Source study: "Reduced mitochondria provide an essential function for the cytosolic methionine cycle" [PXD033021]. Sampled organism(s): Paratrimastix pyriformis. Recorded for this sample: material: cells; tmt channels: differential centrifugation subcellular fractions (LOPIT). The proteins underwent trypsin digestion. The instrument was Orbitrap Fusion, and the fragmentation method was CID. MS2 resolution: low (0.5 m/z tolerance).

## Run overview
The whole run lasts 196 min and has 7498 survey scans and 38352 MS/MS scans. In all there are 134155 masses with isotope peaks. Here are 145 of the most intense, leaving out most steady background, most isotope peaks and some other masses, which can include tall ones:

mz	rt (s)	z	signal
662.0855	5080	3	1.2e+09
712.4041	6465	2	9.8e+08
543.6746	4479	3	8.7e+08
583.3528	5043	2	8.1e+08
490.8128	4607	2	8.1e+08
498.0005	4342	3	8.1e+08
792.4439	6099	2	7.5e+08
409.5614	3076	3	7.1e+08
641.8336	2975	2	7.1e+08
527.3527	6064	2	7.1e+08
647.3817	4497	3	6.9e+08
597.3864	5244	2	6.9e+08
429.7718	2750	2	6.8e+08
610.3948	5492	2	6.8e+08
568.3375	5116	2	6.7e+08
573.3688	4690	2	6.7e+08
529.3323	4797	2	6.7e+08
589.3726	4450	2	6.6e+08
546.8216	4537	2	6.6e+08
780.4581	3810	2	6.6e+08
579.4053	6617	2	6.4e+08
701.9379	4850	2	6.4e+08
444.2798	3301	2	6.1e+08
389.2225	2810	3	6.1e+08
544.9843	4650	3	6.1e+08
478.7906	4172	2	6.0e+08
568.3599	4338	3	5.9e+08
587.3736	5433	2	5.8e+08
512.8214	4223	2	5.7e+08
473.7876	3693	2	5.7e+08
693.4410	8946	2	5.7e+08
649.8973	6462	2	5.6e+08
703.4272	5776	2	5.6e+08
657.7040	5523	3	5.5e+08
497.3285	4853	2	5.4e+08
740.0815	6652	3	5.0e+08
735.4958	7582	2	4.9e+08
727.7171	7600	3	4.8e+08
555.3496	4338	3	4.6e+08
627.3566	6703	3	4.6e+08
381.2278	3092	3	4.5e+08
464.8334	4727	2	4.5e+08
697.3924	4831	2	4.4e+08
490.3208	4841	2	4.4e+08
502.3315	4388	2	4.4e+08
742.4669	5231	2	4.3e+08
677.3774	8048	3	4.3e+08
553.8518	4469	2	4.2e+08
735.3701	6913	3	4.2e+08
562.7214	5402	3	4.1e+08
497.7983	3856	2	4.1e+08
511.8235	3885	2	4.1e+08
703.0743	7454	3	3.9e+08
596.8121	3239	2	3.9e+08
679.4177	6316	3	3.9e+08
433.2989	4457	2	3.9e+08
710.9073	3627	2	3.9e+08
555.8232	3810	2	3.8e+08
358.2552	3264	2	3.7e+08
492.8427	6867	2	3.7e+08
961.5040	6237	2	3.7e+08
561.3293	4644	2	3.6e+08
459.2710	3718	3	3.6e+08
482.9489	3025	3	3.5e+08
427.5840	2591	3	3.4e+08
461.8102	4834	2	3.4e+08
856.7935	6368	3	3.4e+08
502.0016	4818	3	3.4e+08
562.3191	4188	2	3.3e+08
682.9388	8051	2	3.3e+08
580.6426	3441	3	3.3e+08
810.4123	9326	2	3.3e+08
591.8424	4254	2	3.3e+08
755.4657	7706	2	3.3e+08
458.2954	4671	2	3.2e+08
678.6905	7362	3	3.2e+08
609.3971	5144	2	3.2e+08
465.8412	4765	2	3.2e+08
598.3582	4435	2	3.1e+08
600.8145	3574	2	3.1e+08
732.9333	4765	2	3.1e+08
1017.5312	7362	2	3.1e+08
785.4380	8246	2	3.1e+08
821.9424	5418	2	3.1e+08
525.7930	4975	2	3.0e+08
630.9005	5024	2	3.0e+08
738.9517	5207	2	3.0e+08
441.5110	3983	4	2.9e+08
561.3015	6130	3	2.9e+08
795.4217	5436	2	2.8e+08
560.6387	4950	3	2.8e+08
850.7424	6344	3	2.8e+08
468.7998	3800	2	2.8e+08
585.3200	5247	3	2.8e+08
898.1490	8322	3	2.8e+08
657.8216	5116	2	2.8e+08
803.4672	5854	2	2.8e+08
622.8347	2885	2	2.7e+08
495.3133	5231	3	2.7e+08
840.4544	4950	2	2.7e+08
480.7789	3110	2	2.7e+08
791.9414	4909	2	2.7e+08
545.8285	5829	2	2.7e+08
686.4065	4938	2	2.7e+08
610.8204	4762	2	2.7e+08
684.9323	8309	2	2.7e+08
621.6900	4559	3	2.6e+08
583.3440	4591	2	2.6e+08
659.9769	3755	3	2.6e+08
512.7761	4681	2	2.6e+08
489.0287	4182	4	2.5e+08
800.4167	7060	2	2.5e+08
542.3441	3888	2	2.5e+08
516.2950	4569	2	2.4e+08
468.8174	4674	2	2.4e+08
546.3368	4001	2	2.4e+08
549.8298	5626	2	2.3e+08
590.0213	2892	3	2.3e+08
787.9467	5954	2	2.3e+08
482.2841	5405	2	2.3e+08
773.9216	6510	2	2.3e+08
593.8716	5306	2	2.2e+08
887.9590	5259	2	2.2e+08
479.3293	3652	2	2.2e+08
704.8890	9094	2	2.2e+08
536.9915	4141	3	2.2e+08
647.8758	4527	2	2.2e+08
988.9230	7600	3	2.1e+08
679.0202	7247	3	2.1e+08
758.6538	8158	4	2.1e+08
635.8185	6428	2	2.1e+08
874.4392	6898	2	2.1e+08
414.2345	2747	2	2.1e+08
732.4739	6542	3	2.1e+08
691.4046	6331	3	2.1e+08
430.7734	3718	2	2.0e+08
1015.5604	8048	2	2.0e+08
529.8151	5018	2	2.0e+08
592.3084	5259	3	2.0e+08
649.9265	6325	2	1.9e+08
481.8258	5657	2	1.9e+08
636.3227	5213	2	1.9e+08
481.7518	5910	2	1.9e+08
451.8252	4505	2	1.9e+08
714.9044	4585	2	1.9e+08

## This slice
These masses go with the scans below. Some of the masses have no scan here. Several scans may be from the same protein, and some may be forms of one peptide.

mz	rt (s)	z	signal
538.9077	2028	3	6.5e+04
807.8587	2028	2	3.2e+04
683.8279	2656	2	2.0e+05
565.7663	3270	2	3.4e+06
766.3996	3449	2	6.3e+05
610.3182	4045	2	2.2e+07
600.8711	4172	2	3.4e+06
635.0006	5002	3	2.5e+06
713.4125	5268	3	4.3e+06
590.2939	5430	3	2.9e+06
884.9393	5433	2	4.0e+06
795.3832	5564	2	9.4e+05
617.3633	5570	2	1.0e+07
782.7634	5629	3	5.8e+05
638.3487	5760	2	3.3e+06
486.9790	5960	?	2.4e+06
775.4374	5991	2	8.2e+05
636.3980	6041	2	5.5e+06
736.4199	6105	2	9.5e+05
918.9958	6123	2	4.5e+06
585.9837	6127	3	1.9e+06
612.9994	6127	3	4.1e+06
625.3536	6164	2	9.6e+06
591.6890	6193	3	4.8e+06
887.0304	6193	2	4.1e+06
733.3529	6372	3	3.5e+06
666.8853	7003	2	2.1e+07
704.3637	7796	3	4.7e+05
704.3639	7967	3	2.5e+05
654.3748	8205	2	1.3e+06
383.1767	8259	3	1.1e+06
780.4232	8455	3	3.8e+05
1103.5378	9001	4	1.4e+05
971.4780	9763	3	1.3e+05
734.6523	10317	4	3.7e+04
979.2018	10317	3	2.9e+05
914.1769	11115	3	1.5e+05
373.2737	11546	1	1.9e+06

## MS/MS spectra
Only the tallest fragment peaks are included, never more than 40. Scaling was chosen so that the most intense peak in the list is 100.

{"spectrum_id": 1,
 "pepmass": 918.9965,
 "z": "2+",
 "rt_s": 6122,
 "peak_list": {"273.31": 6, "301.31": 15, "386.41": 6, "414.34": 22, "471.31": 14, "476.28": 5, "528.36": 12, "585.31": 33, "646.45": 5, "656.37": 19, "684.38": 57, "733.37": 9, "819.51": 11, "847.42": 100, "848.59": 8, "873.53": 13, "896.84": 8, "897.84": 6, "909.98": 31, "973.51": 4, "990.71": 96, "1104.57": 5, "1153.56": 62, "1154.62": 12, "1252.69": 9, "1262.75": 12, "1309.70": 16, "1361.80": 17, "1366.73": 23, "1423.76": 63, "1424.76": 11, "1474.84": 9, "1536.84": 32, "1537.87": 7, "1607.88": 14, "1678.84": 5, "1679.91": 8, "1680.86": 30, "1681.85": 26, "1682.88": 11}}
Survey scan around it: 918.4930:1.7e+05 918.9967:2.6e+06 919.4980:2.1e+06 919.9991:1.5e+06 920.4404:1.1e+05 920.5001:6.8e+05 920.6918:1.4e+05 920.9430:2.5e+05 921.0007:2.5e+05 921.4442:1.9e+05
Peptide: (+229.16)-ALGGGVYPC(+57.02)SAVLSTR (high)
From: Ornithine aminotransferase (PAPYR_2291, A0ABQ8URU6)
Marked peaks:
ion	m/z
y4	476.28
y6	646.45
y7	733.37
y9	990.71
y10	1153.56
y11	1252.69
y12	1309.70
y13	1366.73
y14	1423.76
y15	1536.84
b1	301.31
b2	414.34
b3	471.31
b4	528.36
b5	585.31
b6	684.38
b7	847.42
b9	1104.57
b11	1262.75
b12	1361.80
b13	1474.84
y9-NH3	973.51
a1	273.31
a2	386.41
a6	656.37
a7	819.51
p-H2O^2	909.98
b7 M+1	848.59
y10 M+1	1154.62
y14 M+1	1424.76
y15 M+1	1537.87

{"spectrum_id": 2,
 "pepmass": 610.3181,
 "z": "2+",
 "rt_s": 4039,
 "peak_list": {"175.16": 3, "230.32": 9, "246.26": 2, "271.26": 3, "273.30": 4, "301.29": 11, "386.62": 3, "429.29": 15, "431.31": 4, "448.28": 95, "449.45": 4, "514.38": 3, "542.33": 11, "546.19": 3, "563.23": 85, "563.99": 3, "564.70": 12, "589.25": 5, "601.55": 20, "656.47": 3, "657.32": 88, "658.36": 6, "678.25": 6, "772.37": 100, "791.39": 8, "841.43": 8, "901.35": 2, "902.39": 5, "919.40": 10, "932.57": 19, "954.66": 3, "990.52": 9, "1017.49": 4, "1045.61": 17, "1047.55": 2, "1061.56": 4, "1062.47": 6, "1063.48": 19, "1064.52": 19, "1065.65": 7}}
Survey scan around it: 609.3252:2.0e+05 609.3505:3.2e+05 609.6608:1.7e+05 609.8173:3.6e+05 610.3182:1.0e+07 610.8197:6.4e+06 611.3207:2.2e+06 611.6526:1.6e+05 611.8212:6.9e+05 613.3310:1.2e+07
Peptide: (+229.16)-AQLDDC(+57.02)LR (high)
From: Ornithine aminotransferase (PAPYR_2291, A0ABQ8URU6)
Marked peaks:
ion	m/z
y1	175.16
y3	448.28
y4	563.23
y5	678.25
y6	791.39
y7	919.40
b1	301.29
b2	429.29
b3	542.33
b4	657.32
b5	772.37
b6	932.57
b7	1045.61
y2-NH3	271.26
y3-NH3	431.31
y4-NH3	546.19
y7-H2O	901.35
y7-NH3	902.39
a3	514.38
a7	1017.49
p-H2O^2	601.55
y3 M+1	449.45
b4 M+1	658.36

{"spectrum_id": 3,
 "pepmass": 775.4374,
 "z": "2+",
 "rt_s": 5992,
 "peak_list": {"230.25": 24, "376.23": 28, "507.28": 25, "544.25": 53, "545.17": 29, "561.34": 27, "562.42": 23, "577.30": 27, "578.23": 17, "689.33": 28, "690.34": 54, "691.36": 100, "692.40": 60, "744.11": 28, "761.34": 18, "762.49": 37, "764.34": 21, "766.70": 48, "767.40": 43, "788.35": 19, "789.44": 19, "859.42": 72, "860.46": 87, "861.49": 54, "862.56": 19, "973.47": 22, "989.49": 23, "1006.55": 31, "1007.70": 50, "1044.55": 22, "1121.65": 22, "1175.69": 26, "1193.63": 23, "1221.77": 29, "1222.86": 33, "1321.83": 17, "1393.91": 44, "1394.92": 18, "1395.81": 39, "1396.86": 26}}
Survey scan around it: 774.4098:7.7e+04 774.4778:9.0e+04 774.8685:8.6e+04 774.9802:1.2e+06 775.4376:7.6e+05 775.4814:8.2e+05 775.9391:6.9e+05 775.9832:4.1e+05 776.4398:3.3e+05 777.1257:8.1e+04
Peptide: (+229.16)-QADSLDAIMK(+229.16) (high)
From: Gamma-tubulin complex component 3 (PAPYR_10137, A0ABQ8U6Q9)
Marked peaks:
ion	m/z
y1	376.23
y2	507.28
y4	691.36
y7	1006.55
y8	1121.65
y8^2	561.34
b3	544.25
b6	859.42
y5-H2O	788.35
y5-NH3	789.44
y7-NH3	989.49
p-H2O^2	766.70
p-NH3^2	767.40

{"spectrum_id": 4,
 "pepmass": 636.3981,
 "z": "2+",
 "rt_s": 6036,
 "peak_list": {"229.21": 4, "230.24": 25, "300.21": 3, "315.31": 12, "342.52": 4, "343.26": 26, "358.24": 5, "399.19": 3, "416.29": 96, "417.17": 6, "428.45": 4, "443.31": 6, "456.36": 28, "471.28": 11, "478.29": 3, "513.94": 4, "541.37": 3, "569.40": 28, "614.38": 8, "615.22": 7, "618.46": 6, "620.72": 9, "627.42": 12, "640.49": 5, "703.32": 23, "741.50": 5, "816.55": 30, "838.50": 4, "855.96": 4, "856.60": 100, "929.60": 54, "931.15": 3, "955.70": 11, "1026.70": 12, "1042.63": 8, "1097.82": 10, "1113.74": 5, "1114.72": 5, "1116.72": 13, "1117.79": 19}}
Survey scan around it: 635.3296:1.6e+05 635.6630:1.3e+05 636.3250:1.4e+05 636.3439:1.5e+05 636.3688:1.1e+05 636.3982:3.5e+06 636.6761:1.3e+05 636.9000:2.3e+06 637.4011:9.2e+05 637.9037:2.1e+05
Peptide: (+229.16)-ILIATDVAAR (high)
From: ATP-dependent rRNA helicase RRP3 (PAPYR_2533, A0ABQ8URX5)
Marked peaks:
ion	m/z
y4	416.29
y7	703.32
y8	816.55
y9	929.60
b1	343.26
b2	456.36
b3	569.40
b4	640.49
b5	741.50
b6	856.60
b7	955.70
b8	1026.70
b9	1097.82
y2-NH3	229.21
y3-NH3	300.21
y4-NH3	399.19
y6-H2O	614.38
b6-H2O	838.50
a1	315.31
a2	428.45
a3	541.37
p-H2O^2	627.42
y4 M+1	417.17

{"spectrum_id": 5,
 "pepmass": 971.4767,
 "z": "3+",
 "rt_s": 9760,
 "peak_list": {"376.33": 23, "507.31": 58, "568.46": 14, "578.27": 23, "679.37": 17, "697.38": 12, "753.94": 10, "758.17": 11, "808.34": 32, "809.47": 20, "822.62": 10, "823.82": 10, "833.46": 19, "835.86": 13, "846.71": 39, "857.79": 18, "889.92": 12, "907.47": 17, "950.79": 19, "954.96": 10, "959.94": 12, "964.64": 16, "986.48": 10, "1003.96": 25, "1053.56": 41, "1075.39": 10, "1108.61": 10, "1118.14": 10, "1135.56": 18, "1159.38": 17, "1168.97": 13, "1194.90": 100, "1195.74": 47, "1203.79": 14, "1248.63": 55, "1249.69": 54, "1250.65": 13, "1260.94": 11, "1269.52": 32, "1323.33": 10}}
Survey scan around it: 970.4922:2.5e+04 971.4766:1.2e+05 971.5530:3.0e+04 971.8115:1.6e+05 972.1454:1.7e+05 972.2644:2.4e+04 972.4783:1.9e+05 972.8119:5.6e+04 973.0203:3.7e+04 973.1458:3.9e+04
Peptide: (+229.16)-FFGFEM(+15.99)MLPMNTGAEGVETAMK(+229.16) (medium); else (+229.16)-FFGFEMM(+15.99)LPMNTGAEGVETAMK(+229.16) (very low)
Localization is not certain.
From: Ornithine aminotransferase (PAPYR_2291, A0ABQ8URU6)
Marked peaks (best match):
ion	m/z
y1	376.33
y2	507.31
y3	578.27
y4	679.37
y5	808.34
y6	907.47
y7	964.64
y15^2	889.92
y16^2	954.96
b7	1135.56
b7^2	568.46
b8	1248.63
b12^2	846.71
b20^2	1203.79
b21^2	1269.52
b6-H2O	986.48
b18-H2O^2	1108.61
y20^2 or b20-H2O^2	1194.90
y5 M+1	809.47
b8 M+1	1249.69

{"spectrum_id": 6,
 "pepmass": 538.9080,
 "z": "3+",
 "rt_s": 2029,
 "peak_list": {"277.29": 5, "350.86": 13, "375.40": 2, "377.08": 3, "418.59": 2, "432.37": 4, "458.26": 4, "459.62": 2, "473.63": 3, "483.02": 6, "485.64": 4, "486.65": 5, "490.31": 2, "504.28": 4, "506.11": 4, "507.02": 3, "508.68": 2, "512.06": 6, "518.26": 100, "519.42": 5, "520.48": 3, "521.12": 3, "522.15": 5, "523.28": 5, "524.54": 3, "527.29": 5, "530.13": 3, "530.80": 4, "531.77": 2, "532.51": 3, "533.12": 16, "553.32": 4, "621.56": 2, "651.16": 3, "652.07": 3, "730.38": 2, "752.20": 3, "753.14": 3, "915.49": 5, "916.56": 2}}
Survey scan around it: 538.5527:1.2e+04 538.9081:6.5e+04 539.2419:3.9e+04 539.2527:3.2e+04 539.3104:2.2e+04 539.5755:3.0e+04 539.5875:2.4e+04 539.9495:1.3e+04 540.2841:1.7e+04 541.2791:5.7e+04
Peptide: (+229.16)-HDAM(+15.99)YTEM(+15.99)AER (high)
From: Adenosine kinase (PAPYR_5694, A0ABQ8UGW6)
Marked peaks:
ion	m/z
y4	522.15
y5	651.16
y6	752.20
y7	915.49
y7^2	458.26
b3	553.32
b4^2	350.86
b5^2	432.37
y4-H2O	504.28
p-H2O^3	533.12
y7 M+1	916.56

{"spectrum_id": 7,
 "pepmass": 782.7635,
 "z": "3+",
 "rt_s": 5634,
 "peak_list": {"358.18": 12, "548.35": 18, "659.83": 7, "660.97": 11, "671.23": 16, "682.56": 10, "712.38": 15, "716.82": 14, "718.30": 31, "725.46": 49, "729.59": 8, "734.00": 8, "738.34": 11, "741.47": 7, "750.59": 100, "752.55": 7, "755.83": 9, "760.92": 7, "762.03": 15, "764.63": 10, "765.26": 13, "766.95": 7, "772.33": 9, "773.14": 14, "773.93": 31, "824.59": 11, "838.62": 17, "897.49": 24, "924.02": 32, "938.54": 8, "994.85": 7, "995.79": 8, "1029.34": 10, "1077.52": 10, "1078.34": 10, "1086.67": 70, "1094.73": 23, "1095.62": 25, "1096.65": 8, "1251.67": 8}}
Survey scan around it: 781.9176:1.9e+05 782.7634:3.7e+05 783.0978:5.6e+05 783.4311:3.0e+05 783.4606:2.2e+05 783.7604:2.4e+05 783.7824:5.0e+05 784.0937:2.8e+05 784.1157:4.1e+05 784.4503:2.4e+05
Peptide: (+229.16)-QLLQLNRPAGEPEGNPLDR (high)
From: ATP-dependent rRNA helicase RRP3 (PAPYR_2533, A0ABQ8URX5)
Marked peaks:
ion	m/z
y6	671.23
y8	897.49
y12	1251.67
y17^2	938.54
y18^2	994.85
b1	358.18
b4	712.38
b7	1095.62
b7^2	548.35
b10^2	660.97
b11^2	725.46
b12^2	773.93
b13^2	838.62
b15^2	924.02
b17^2	1029.34
b18^2	1086.67
y14-H2O^2	752.55
b11-NH3^2 or b11-H2O^2	716.82
b7 M+1	1096.65

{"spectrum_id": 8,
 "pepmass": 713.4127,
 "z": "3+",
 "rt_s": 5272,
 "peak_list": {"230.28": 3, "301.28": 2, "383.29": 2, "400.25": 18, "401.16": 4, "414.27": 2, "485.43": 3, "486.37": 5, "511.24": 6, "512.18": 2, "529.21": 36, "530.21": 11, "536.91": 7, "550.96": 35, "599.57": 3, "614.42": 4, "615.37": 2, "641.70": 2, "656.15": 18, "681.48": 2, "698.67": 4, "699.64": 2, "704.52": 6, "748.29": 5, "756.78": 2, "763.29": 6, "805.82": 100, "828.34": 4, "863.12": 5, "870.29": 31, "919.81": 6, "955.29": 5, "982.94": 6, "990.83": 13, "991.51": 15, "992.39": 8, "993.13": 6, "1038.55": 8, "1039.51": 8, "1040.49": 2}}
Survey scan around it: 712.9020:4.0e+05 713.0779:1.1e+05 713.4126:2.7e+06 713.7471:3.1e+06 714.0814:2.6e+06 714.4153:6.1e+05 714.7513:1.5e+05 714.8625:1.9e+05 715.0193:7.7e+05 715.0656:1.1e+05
Peptide: (+229.16)-ALAEK(+229.16)EPLLADEPQR (high)
From: Cation Diffusion Facilitator (PAPYR_8262, A0ABQ8UB49)
Marked peaks:
ion	m/z
y3	400.25
y4	529.21
y7	828.34
y9	1038.55
y13^2	863.12
y14^2	919.81
b1	301.28
b2	414.27
b3	485.43
b4	614.42
b5^2	486.37
b6^2	550.96
b7^2	599.57
b8^2	656.15
b10^2	748.29
b11^2	805.82
b12^2	870.29
y3 M+1	401.16
y4 M+1	530.21
b4 M+1	615.37

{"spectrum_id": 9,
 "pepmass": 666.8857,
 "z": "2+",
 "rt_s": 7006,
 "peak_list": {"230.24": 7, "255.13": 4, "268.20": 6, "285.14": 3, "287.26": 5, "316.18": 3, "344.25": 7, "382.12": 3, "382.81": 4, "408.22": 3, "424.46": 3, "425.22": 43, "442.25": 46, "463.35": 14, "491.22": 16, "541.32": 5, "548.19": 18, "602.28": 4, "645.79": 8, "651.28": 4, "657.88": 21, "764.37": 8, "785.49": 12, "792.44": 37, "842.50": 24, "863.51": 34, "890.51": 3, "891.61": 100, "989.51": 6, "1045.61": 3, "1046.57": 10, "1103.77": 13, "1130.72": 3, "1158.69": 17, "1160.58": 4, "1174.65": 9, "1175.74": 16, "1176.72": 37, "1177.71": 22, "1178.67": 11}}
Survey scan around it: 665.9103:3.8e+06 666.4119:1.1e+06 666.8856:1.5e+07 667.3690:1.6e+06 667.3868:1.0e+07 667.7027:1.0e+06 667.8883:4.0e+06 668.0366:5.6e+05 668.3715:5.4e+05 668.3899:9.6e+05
Peptide: (+229.16)-GGFGPFVPGLR (high)
From: Ornithine aminotransferase (PAPYR_2291, A0ABQ8URU6)
Marked peaks:
ion	m/z
y4	442.25
y5	541.32
y7	785.49
y8	842.50
y9	989.51
y10	1046.57
b1	287.26
b2	344.25
b3	491.22
b4	548.19
b6	792.44
b7	891.61
b9	1045.61
b10	1158.69
y4-NH3	425.22
a2	316.18
a3	463.35
a6	764.37
a7	863.51
a10	1130.72
p-H2O^2	657.88

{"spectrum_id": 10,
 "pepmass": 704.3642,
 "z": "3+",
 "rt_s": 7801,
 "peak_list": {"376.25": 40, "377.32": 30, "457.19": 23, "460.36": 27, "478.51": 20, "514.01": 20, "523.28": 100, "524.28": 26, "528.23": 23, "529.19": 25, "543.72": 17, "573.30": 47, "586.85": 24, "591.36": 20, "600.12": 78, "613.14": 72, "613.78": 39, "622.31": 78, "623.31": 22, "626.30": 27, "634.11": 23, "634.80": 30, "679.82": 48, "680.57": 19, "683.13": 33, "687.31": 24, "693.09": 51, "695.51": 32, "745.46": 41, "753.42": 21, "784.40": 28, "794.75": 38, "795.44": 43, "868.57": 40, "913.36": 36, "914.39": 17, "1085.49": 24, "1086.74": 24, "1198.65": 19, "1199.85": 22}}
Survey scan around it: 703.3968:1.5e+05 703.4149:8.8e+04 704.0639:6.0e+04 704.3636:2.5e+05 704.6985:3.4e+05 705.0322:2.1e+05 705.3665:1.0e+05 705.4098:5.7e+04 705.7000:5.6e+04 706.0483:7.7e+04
Peptide: (+229.16)-EGPISAWDIC(+57.02)MVM(+15.99)K(+229.16) (high)
From: Ornithine aminotransferase (PAPYR_2291, A0ABQ8URU6)
Marked peaks:
ion	m/z
y1	376.25
y2	523.28
y3	622.31
y4	753.42
y5	913.36
y5^2	457.19
y6^2	514.01
b4	626.30
b6	784.40
b8	1085.49
b8^2	543.72
b9	1198.65
b9^2	600.12
b10^2	679.82
b11^2	745.46
b12^2	794.75
b13^2	868.57
y2 M+1	524.28
y3 M+1	623.31
y5 M+1	914.39

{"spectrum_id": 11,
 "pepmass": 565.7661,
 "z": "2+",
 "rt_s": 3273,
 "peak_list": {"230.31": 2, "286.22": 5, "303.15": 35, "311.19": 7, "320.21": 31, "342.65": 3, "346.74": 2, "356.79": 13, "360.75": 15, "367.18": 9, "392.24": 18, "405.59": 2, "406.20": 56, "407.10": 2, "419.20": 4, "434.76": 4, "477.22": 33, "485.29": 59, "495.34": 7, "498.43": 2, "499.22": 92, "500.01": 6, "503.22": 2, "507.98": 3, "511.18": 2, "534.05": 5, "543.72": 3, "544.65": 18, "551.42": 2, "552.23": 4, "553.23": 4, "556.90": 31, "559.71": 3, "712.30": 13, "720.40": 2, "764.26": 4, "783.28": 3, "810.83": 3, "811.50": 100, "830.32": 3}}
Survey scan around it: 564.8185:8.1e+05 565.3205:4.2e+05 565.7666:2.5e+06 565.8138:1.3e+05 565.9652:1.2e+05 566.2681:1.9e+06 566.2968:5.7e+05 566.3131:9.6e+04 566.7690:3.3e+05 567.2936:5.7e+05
Peptide: (+229.16)-HQGC(+57.02)VWD (high)
From: Adenosine kinase (PAPYR_5694, A0ABQ8UGW6)
Marked peaks:
ion	m/z
y2	320.21
y3	419.20
y6	764.26
b1	367.18
b2	495.34
b3	552.23
b4	712.30
b4^2	356.79
b5	811.50
b5^2	406.20
b6^2	499.22
b2-H2O	477.22
p-H2O^2	556.90

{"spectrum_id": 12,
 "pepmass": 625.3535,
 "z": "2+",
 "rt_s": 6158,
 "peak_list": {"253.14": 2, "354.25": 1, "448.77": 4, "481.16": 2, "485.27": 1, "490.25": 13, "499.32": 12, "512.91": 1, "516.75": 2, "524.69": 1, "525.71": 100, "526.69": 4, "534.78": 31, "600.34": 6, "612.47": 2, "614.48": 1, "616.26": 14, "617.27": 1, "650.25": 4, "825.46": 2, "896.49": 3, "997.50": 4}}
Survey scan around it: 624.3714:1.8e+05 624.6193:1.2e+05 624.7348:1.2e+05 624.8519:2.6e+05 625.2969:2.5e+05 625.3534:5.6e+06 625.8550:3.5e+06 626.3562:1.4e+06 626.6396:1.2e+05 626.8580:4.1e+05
Peptide: (+229.16)-VLGTPQATAY (high)
From: Adenosine kinase (PAPYR_5694, A0ABQ8UGW6)
Marked peaks:
ion	m/z
y2	253.14
y6	650.25
b3	499.32
b4	600.34
b6	825.46
b7	896.49
b8	997.50
p-H2O^2	616.26

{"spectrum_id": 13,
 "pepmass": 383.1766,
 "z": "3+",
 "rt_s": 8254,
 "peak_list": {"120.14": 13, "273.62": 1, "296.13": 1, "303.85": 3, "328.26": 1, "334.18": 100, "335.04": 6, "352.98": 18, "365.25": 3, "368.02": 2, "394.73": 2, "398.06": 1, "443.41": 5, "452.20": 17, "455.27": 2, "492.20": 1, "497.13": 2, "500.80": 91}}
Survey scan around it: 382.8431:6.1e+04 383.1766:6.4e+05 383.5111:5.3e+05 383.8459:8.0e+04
Peptide: none found

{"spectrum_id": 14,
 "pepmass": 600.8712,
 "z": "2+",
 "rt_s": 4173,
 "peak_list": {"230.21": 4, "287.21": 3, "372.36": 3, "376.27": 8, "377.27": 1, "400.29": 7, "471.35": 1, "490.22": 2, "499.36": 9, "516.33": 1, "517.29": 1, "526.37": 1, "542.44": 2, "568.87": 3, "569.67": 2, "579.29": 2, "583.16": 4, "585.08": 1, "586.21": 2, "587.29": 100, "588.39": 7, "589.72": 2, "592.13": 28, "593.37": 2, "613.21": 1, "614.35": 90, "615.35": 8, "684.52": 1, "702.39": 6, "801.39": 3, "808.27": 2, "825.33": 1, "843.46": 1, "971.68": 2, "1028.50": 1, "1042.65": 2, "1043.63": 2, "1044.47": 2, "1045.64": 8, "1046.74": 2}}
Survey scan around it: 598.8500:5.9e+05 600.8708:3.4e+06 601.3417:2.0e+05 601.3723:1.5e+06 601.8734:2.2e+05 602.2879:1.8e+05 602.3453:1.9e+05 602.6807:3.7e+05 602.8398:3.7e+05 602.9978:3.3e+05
Peptide: (+229.16)-GLVDPNK(+229.16) (low); else (+229.16)-GIVDPNK(+229.16) (low)
Leucine and isoleucine cannot be told apart here.
From: ATP-dependent rRNA helicase RRP3 (PAPYR_2533, A0ABQ8URX5)
Marked peaks (best match):
ion	m/z
y1	376.27
y3	587.29
y4	702.39
y5	801.39
b1	287.21
b2	400.29
b3	499.36
b4	614.35
a2	372.36
a3	471.35
p-H2O^2	592.13
y1 M+1	377.27
y3 M+1	588.39
b4 M+1	615.35

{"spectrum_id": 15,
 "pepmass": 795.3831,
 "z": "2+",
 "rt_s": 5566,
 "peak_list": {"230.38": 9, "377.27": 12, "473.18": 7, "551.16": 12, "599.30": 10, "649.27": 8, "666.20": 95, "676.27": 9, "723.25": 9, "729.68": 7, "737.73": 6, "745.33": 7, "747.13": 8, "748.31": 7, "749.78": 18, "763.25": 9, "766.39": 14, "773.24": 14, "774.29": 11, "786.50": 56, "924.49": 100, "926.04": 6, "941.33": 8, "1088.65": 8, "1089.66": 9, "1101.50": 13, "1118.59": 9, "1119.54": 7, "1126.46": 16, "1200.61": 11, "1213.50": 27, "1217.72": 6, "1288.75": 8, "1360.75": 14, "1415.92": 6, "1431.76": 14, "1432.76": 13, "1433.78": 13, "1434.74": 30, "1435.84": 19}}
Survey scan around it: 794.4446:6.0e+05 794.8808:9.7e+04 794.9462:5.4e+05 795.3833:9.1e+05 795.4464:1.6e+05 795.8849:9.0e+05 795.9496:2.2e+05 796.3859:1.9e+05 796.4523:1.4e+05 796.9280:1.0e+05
Peptide: (+229.16)-FSSDGAFC(+57.02)VTGGR (high)
From: Coatomer subunit delta (CopD) (PAPYR_8079, A0ABQ8UIF6)
Marked peaks:
ion	m/z
y6	649.27
y9	924.49
y11	1126.46
y12	1213.50
b1	377.27
b3	551.16
b4	666.20
b5	723.25
b7	941.33
b8	1101.50
b9	1200.61
b12	1415.92
a6	766.39
p-H2O^2	786.50

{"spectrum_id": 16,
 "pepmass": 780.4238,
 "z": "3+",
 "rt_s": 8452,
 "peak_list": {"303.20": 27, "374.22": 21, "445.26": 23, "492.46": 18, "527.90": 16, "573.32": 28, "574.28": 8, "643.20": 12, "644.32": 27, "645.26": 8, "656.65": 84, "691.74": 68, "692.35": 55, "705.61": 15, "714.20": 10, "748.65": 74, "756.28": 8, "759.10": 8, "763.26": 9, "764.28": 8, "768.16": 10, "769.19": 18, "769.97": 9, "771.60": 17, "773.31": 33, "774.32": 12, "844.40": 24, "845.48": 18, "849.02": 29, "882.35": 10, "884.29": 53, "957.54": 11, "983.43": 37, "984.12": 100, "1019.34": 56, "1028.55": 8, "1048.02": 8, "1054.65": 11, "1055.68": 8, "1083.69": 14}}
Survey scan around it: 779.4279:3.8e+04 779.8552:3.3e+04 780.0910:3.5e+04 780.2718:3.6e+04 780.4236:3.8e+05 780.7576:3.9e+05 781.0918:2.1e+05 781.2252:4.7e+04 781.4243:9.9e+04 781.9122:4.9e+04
Peptide: (+229.16)-AAAAELQVAQEALAEAQAAGAR (high)
From: ATP-dependent rRNA helicase RRP3 (PAPYR_2533, A0ABQ8URX5)
Marked peaks:
ion	m/z
y3	303.20
y4	374.22
y5	445.26
y6	573.32
y7	644.32
y8	773.31
y9	844.40
y10	957.54
y11	1028.55
b8^2	492.46
b9	1054.65
b9^2	527.90
b11^2	656.65
b12^2	691.74
b13^2	748.65
b16^2	884.29
b19^2	1019.34
b20^2	1048.02
y13^2 or b5	643.20
b6 or y8-NH3	756.28
b18^2 or b8	983.43
y6 M+1	574.28
y7 M+1	645.26
y8 M+1	774.32
b9 M+1	1055.68

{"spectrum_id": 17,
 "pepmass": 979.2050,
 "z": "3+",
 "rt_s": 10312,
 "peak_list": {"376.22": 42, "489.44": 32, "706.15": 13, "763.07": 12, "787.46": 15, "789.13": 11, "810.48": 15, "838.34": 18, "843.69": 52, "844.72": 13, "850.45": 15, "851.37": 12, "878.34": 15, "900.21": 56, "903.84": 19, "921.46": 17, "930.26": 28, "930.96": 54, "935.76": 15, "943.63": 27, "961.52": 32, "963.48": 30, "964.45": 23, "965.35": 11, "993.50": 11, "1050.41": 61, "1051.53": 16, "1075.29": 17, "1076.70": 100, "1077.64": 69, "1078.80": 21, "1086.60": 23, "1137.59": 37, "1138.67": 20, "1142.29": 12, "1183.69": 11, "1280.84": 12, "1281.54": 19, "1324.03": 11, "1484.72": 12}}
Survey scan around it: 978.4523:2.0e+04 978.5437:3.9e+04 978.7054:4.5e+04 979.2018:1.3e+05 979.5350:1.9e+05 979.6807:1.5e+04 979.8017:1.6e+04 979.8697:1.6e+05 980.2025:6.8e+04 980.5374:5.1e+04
Peptide: (+229.16)-SGLYSLLLPNDLGLLSGDDGGC(+57.02)IK(+229.16) (high)
From: Coatomer subunit delta (CopD) (PAPYR_8079, A0ABQ8UIF6)
Marked peaks:
ion	m/z
y1	376.22
y2	489.44
y4	706.15
y6	878.34
y7	993.50
y8	1050.41
y9	1137.59
y16^2	930.96
y22^2	1281.54
b6	850.45
b7	963.48
b8	1076.70
b14^2	843.69
b15^2	900.21
b16^2	943.63
b23^2	1280.84
y16-H2O^2	921.46
b7 M+1	964.45
y8 M+1	1051.53
b8 M+1	1077.64
y9 M+1	1138.67

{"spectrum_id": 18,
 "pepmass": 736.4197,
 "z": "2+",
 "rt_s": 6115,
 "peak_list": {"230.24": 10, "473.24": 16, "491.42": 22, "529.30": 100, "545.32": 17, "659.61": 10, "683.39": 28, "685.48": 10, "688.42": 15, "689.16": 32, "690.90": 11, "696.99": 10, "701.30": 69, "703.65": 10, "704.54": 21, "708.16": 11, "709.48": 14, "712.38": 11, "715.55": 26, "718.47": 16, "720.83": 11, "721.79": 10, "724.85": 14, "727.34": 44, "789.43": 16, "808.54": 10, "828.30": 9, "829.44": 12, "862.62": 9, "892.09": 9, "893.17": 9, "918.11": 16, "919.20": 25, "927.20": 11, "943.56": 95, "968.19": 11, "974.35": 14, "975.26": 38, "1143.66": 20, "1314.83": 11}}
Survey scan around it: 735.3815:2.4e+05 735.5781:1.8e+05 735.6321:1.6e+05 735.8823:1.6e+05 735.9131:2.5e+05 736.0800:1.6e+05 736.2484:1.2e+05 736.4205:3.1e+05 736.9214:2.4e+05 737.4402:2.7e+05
Peptide: (+229.16)-VSEAVLDSPLGR (low)
From: Uncharacterized protein (PAPYR_5618, A0ABQ8UMT8), if the peptide is right
Marked peaks:
ion	m/z
y5	529.30
y11	1143.66
b3	545.32
b5	715.55
b7	943.56
p-H2O^2	727.34

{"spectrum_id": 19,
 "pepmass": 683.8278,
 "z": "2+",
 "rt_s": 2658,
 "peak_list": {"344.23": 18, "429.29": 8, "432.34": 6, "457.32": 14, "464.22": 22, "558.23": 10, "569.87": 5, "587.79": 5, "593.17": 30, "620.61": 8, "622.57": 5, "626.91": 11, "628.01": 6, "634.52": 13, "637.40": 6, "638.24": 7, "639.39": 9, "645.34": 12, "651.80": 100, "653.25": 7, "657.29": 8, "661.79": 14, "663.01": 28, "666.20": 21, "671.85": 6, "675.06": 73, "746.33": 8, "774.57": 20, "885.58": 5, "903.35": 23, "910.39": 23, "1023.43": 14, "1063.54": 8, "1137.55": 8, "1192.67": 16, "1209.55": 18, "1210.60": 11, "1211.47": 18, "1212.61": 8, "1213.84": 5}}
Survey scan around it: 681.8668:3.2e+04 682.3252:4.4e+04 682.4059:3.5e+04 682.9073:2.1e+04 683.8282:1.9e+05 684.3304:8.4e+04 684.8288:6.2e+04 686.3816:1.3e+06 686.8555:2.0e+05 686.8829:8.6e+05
Peptide: (+229.16)-NITSEEC(+57.02)Q(+0.98)R (high)
From: Ornithine aminotransferase (PAPYR_2291, A0ABQ8URU6)
Marked peaks:
ion	m/z
y3	464.22
y4	593.17
y7	910.39
y8	1023.43
b1	344.23
b2	457.32
b3	558.23
b4	645.34
b5	774.57
b6	903.35
b7	1063.54
b8	1192.67
b6-H2O	885.58
a2	429.29
p-H2O^2	675.06

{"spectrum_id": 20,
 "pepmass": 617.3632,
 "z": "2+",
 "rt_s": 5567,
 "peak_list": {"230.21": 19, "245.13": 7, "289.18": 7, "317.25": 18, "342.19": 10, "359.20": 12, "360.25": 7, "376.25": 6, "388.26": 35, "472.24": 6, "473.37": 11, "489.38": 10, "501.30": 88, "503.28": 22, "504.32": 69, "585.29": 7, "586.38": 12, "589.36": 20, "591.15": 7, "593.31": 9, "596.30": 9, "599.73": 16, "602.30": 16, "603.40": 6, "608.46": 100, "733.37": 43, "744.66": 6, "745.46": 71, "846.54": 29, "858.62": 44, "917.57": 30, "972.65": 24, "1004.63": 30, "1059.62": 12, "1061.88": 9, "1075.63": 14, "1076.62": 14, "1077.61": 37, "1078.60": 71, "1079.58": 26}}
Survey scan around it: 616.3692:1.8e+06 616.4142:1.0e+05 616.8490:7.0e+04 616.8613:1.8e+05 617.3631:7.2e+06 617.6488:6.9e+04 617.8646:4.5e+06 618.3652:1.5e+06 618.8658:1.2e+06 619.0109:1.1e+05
Peptide: (+229.16)-SAILMLNSR (high)
From: COP9 signalosome complex subunit 6 (PAPYR_9904, A0ABQ8U741)
Marked peaks:
ion	m/z
y3	376.25
y4	489.38
y6	733.37
y7	846.54
y8	917.57
b1	317.25
b2	388.26
b3	501.30
b5	745.46
b6	858.62
b7	972.65
b8	1059.62
y3-NH3	359.20
y4-NH3	472.24
y5-H2O	602.30
a1	289.18
a3	473.37
p-H2O^2	608.46

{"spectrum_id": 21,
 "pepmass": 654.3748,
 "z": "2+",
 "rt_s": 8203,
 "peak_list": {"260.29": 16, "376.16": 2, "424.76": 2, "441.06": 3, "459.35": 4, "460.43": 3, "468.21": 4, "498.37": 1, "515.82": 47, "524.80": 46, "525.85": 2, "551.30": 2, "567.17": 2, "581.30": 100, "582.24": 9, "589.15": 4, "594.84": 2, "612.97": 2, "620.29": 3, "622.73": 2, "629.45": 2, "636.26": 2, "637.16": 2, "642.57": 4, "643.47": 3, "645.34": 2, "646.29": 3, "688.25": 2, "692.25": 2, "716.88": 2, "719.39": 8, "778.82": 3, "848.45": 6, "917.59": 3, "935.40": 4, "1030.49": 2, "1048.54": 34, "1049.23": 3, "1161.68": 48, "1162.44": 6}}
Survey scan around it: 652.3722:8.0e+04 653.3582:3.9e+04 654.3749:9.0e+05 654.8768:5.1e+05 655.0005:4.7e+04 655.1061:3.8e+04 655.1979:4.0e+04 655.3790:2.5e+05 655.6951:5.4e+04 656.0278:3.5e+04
Peptide: (+229.16)-YQVVESLIQ (high)
From: ATP-dependent rRNA helicase RRP3 (PAPYR_2533, A0ABQ8URX5)
Marked peaks:
ion	m/z
y2	260.29
y5	589.15
y6	688.25
b3	620.29
b4	719.39
b5	848.45
b6	935.40
b7	1048.54
b8	1161.68
b6-H2O	917.59
p-H2O^2	645.34

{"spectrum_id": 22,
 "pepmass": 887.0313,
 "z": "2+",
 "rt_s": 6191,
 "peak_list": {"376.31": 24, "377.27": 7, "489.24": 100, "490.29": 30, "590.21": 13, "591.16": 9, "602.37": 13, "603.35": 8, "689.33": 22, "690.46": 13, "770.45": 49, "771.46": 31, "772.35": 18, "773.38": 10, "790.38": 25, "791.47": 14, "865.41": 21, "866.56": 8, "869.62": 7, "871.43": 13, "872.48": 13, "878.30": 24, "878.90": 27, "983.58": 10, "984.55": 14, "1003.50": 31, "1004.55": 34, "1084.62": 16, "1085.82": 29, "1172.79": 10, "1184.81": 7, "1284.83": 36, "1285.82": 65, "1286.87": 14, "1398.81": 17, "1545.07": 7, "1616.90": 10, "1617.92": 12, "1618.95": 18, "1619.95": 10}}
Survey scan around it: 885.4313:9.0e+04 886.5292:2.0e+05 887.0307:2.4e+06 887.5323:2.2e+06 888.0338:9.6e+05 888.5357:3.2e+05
Peptide: (+229.16)-SGDTVTVNPALLK(+229.16) (high)
From: COP9 signalosome complex subunit 6 (PAPYR_9904, A0ABQ8U741)
Marked peaks:
ion	m/z
y1	376.31
y3	602.37
y5	770.45
y7	983.58
y8	1084.62
y10	1284.83
b4	590.21
b5	689.33
b6	790.38
b8	1003.50
b7-H2O	871.43
b3 or y2	489.24
p-H2O^2	878.30
y1 M+1	377.27
y5 M+1	771.46
b6 M+1	791.47

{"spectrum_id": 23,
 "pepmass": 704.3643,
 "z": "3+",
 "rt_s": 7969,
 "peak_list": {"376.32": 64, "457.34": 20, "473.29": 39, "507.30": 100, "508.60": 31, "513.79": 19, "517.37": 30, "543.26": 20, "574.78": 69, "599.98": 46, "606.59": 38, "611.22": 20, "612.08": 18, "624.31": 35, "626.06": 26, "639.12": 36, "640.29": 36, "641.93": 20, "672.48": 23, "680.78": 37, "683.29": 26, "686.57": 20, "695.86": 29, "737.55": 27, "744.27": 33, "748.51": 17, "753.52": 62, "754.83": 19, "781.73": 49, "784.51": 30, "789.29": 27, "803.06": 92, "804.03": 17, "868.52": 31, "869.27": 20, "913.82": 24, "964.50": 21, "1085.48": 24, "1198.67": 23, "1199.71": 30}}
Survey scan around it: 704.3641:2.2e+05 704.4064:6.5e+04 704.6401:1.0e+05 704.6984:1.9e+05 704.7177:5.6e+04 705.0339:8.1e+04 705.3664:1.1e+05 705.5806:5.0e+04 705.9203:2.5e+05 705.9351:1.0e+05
Same precursor as scan 10, but 3 min later. A modification may sit on another residue here, which would move the fragments between the two sites. Shared peaks include scan 10's b8, b8^2, b9, b9^2, b13^2, y1, y5^2 and y6^2.
Peptide: (+229.16)-EGPISAWDIC(+57.02)M(+15.99)VMK(+229.16) (high)
From: Ornithine aminotransferase (PAPYR_2291, A0ABQ8URU6)
Marked peaks:
ion	m/z
y1	376.32
y2	507.30
y3	606.59
y5^2	457.34
y6^2	513.79
b6	784.51
b8	1085.48
b8^2	543.26
b9	1198.67
b9^2	599.98
b12^2	803.06
b13^2	868.52
y4 or b11^2	753.52

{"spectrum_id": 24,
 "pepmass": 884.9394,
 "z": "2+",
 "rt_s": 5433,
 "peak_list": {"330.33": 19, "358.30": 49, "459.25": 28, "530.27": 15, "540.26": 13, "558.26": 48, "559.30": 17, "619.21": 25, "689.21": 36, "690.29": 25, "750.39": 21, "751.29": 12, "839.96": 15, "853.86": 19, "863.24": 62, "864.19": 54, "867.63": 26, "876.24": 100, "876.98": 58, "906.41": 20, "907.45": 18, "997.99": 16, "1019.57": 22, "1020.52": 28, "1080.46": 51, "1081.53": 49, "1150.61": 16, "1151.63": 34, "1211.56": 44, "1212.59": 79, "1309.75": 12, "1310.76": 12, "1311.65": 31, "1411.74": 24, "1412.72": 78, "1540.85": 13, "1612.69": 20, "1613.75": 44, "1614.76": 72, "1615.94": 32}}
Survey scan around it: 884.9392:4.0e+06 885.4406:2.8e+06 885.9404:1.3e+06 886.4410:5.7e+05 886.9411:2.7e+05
Peptide: (+229.16)-QTVMGC(+57.02)LMGTQSAR (high)
From: COP9 signalosome complex subunit 6 (PAPYR_9904, A0ABQ8U741)
Marked peaks:
ion	m/z
y6	619.21
y7	750.39
y8	863.24
y10	1080.46
y11	1211.56
y13	1411.74
b1	358.30
b2	459.25
b3	558.26
b4	689.21
b6	906.41
b7	1019.57
b8	1150.61
b3-H2O	540.26
a1	330.33
a3	530.27
p-H2O^2	876.24
b3 M+1	559.30
y7 M+1	751.29

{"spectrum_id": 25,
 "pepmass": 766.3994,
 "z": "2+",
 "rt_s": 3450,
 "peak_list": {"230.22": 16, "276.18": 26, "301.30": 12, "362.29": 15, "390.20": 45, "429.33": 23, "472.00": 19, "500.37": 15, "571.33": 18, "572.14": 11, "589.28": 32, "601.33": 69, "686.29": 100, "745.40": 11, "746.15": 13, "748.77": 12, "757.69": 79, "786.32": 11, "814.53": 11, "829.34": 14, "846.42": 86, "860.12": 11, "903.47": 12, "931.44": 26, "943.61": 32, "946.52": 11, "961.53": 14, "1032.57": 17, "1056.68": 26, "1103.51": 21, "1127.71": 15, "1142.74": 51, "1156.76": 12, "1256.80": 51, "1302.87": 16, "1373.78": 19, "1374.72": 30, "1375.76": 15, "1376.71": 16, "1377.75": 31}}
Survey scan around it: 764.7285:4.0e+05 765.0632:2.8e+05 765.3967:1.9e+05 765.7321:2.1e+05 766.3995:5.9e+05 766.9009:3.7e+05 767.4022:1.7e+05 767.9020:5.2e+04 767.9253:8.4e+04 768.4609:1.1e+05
Peptide: (+229.16)-AQAADQELAETR (high)
From: ATP-dependent rRNA helicase RRP3 (PAPYR_2533, A0ABQ8URX5)
Marked peaks:
ion	m/z
y2	276.18
y5	589.28
y7	846.42
y8	961.53
y9	1032.57
y10	1103.51
b1	301.30
b2	429.33
b3	500.37
b4	571.33
b5	686.29
b6	814.53
b7	943.61
b8	1056.68
b9	1127.71
b10	1256.80
p-H2O^2	757.69

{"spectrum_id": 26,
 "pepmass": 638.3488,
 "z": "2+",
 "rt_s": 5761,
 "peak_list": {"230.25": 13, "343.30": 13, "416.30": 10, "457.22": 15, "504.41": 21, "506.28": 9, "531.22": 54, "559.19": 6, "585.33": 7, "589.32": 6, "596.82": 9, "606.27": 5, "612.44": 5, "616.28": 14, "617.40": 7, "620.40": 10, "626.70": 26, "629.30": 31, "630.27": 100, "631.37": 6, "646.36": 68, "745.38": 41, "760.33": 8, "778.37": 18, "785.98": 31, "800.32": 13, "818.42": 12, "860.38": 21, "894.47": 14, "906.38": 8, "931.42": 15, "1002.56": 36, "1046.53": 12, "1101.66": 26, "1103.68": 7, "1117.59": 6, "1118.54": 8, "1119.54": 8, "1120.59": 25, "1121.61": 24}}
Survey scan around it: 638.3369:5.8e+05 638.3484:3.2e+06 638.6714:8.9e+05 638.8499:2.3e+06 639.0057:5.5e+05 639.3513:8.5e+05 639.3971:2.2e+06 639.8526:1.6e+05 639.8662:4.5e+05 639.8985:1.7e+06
Peptide: (+229.16)-WDDATLAVR (high)
From: Coatomer subunit delta (CopD) (PAPYR_8079, A0ABQ8UIF6)
Marked peaks:
ion	m/z
y5	559.19
y6	630.27
y7	745.38
y8	860.38
b1	416.30
b2	531.22
b3	646.36
b5	818.42
b6	931.42
b7	1002.56
b8	1101.66
y6-H2O	612.44
b5-H2O	800.32
p-H2O^2	629.30
y6 M+1	631.37

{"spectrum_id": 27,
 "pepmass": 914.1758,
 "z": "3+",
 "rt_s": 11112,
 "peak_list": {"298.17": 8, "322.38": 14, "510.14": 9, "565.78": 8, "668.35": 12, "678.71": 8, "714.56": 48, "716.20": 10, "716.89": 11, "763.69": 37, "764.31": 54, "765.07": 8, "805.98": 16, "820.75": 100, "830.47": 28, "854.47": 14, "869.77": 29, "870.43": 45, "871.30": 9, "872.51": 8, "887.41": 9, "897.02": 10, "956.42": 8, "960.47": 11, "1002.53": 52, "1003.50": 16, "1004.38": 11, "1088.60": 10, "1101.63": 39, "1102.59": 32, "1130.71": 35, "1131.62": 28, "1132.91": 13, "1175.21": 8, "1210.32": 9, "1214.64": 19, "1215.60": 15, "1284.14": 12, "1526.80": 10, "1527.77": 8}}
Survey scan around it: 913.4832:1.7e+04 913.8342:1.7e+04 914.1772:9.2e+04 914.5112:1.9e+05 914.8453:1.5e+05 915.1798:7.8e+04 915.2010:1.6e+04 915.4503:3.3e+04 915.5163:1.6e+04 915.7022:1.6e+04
Peptide: (+229.16)-DLPISVFEPEAVIVDGNPLLAFR (high)
From: COP9 signalosome complex subunit 6 (PAPYR_9904, A0ABQ8U741)
Marked peaks:
ion	m/z
y7	830.47
y8	887.41
y9	1002.53
y10	1101.63
y11	1214.64
y15^2	805.98
b4	668.35
b6	854.47
b8	1130.71
b8^2	565.78
b10^2	678.71
b11^2	714.56
b12	1526.80
b12^2	764.31
b13^2	820.75
b16^2	956.42
b21^2	1210.32
b22^2	1284.14
y16^2 or b14^2	870.43
y9 M+1	1003.50
y10 M+1	1102.59
b8 M+1	1131.62
y11 M+1	1215.60
b12 M+1	1527.77

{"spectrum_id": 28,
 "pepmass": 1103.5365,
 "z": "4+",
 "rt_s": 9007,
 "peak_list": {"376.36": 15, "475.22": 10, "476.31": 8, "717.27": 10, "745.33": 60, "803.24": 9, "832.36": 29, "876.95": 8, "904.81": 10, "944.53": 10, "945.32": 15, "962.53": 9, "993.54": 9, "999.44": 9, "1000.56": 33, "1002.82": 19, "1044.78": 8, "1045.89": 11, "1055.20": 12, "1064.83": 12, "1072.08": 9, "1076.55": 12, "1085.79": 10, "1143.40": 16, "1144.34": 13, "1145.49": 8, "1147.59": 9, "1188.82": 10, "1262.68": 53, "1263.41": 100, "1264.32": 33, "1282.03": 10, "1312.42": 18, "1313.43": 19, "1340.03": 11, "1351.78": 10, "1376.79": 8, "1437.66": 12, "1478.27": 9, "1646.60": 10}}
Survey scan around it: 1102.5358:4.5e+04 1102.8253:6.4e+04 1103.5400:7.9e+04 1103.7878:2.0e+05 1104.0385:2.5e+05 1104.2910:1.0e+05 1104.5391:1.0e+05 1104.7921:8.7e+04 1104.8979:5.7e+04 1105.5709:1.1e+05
Peptide: (+229.16)-EGETVSPAPSASDSDEVPENATFETLGLC(+57.02)SELC(+57.02)QVVK(+229.16) (fairly high)
From: ATP-dependent rRNA helicase RRP3 (PAPYR_2533, A0ABQ8URX5)
Marked peaks:
ion	m/z
y1	376.36
y2	475.22
y9	1351.78
y20^2	1262.68
y21^2	1312.42
y22^2	1376.79
b5	745.33
b6	832.36
b8	1000.56
b17^2	944.53
a5	717.27

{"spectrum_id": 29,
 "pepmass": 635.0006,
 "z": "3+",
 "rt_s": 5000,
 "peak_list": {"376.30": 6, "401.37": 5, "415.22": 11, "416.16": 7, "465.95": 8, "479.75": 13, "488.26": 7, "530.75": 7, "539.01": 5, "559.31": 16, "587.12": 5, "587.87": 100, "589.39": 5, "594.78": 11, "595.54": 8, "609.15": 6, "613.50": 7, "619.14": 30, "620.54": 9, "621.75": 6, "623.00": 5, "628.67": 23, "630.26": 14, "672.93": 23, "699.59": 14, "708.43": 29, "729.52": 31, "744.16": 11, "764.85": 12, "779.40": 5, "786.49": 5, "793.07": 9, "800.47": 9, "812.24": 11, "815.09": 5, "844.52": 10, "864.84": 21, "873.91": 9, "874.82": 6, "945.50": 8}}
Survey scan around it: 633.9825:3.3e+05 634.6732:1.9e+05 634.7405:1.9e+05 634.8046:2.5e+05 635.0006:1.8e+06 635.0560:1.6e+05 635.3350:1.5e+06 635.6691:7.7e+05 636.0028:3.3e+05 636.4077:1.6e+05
Peptide: (+229.16)-RAGWEETDVAAIAER (high)
From: Adenosine kinase (PAPYR_5694, A0ABQ8UGW6)
Marked peaks:
ion	m/z
y4	488.26
y5	559.31
y6	630.26
y7	729.52
y8	844.52
y9	945.50
b5^2	415.22
b6^2	479.75
b8^2	587.87
b10^2	672.93
b11^2	708.43
b12^2	764.85
b13^2	800.47
b14^2	864.84
b11-H2O^2	699.59

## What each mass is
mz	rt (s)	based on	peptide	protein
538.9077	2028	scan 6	(+229.16)-HDAM(+15.99)YTEM(+15.99)AER	Adenosine kinase (A0ABQ8UGW6)
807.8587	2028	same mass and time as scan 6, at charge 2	(+229.16)-HDAM(+15.99)YTEM(+15.99)AER	Adenosine kinase (A0ABQ8UGW6)
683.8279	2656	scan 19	(+229.16)-NITSEEC(+57.02)Q(+0.98)R	Ornithine aminotransferase (A0ABQ8URU6)
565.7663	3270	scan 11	(+229.16)-HQGC(+57.02)VWD	Adenosine kinase (A0ABQ8UGW6)
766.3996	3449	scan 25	(+229.16)-AQAADQELAETR	ATP-dependent rRNA helicase RRP3 (A0ABQ8URX5)
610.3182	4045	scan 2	(+229.16)-AQLDDC(+57.02)LR	Ornithine aminotransferase (A0ABQ8URU6)
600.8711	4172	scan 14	(+229.16)-GLVDPNK(+229.16) (I or L uncertain)	ATP-dependent rRNA helicase RRP3 (A0ABQ8URX5)
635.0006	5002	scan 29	(+229.16)-RAGWEETDVAAIAER	Adenosine kinase (A0ABQ8UGW6)
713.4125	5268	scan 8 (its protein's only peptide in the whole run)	(+229.16)-ALAEK(+229.16)EPLLADEPQR	Cation Diffusion Facilitator (A0ABQ8UB49) (rests on one peptide)
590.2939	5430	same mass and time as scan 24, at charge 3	(+229.16)-QTVMGC(+57.02)LMGTQSAR	COP9 signalosome complex subunit 6 (A0ABQ8U741)
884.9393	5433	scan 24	(+229.16)-QTVMGC(+57.02)LMGTQSAR	COP9 signalosome complex subunit 6 (A0ABQ8U741)
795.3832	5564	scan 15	(+229.16)-FSSDGAFC(+57.02)VTGGR	Coatomer subunit delta (CopD) (A0ABQ8UIF6)
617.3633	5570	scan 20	(+229.16)-SAILMLNSR	COP9 signalosome complex subunit 6 (A0ABQ8U741)
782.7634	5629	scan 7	(+229.16)-QLLQLNRPAGEPEGNPLDR	ATP-dependent rRNA helicase RRP3 (A0ABQ8URX5)
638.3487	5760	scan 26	(+229.16)-WDDATLAVR	Coatomer subunit delta (CopD) (A0ABQ8UIF6)
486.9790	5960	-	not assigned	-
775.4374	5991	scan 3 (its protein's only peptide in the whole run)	(+229.16)-QADSLDAIMK(+229.16)	Gamma-tubulin complex component 3 (A0ABQ8U6Q9) (rests on one peptide)
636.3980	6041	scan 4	(+229.16)-ILIATDVAAR	ATP-dependent rRNA helicase RRP3 (A0ABQ8URX5)
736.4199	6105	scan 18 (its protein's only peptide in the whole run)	(+229.16)-VSEAVLDSPLGR (uncertain)	Uncharacterized protein (A0ABQ8UMT8), if the peptide is right (rests on one peptide)
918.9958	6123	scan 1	(+229.16)-ALGGGVYPC(+57.02)SAVLSTR	Ornithine aminotransferase (A0ABQ8URU6)
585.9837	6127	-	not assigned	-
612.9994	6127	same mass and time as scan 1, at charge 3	(+229.16)-ALGGGVYPC(+57.02)SAVLSTR	Ornithine aminotransferase (A0ABQ8URU6)
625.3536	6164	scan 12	(+229.16)-VLGTPQATAY	Adenosine kinase (A0ABQ8UGW6)
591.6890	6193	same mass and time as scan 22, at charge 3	(+229.16)-SGDTVTVNPALLK(+229.16)	COP9 signalosome complex subunit 6 (A0ABQ8U741)
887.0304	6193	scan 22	(+229.16)-SGDTVTVNPALLK(+229.16)	COP9 signalosome complex subunit 6 (A0ABQ8U741)
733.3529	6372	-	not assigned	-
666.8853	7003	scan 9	(+229.16)-GGFGPFVPGLR	Ornithine aminotransferase (A0ABQ8URU6)
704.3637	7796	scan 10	(+229.16)-EGPISAWDIC(+57.02)MVM(+15.99)K(+229.16)	Ornithine aminotransferase (A0ABQ8URU6)
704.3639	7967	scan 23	(+229.16)-EGPISAWDIC(+57.02)M(+15.99)VMK(+229.16)	Ornithine aminotransferase (A0ABQ8URU6)
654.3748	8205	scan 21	(+229.16)-YQVVESLIQ	ATP-dependent rRNA helicase RRP3 (A0ABQ8URX5)
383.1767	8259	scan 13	not assigned	-
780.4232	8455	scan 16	(+229.16)-AAAAELQVAQEALAEAQAAGAR	ATP-dependent rRNA helicase RRP3 (A0ABQ8URX5)
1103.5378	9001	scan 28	(+229.16)-EGETVSPAPSASDSDEVPENATFETLGLC(+57.02)SELC(+57.02)QVVK(+229.16)	ATP-dependent rRNA helicase RRP3 (A0ABQ8URX5)
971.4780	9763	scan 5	(+229.16)-FFGFEM(+15.99)MLPMNTGAEGVETAMK(+229.16) (site uncertain)	Ornithine aminotransferase (A0ABQ8URU6)
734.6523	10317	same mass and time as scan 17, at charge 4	(+229.16)-SGLYSLLLPNDLGLLSGDDGGC(+57.02)IK(+229.16)	Coatomer subunit delta (CopD) (A0ABQ8UIF6)
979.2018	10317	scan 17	(+229.16)-SGLYSLLLPNDLGLLSGDDGGC(+57.02)IK(+229.16)	Coatomer subunit delta (CopD) (A0ABQ8UIF6)
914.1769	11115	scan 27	(+229.16)-DLPISVFEPEAVIVDGNPLLAFR	COP9 signalosome complex subunit 6 (A0ABQ8U741)
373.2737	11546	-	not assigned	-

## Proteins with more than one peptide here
- Scans 1, 2, 5, 9, 10, 19 and 23: 6 peptides of Ornithine aminotransferase (PAPYR_2291, A0ABQ8URU6). These scans cover residues 18-26, 111-132, 176-186, 276-291, 369-382 and 407-414 of its 435 residues.
- Scans 4, 7, 14, 16, 21, 25 and 28: 7 peptides of ATP-dependent rRNA helicase RRP3 (PAPYR_2533, A0ABQ8URX5). These scans cover residues 6-42, 237-245, 321-330, 957-975, 1432-1438, 1896-1907 and 2102-2123 of its 2872 residues.
- Scans 6, 11, 12 and 29: 4 peptides of Adenosine kinase (PAPYR_5694, A0ABQ8UGW6). These scans cover residues 46-56, 77-86, 237-251 and 338-344 of its 344 residues.
- Scans 15, 17 and 26: 3 peptides of Coatomer subunit delta (CopD) (PAPYR_8079, A0ABQ8UIF6). These scans cover residues 149-161, 189-212 and 304-312 of its 507 residues.
- Scans 20, 22, 24 and 27: 4 peptides of COP9 signalosome complex subunit 6 (PAPYR_9904, A0ABQ8U741). These scans cover residues 29-42, 57-69, 130-152 and 195-203 of its 291 residues.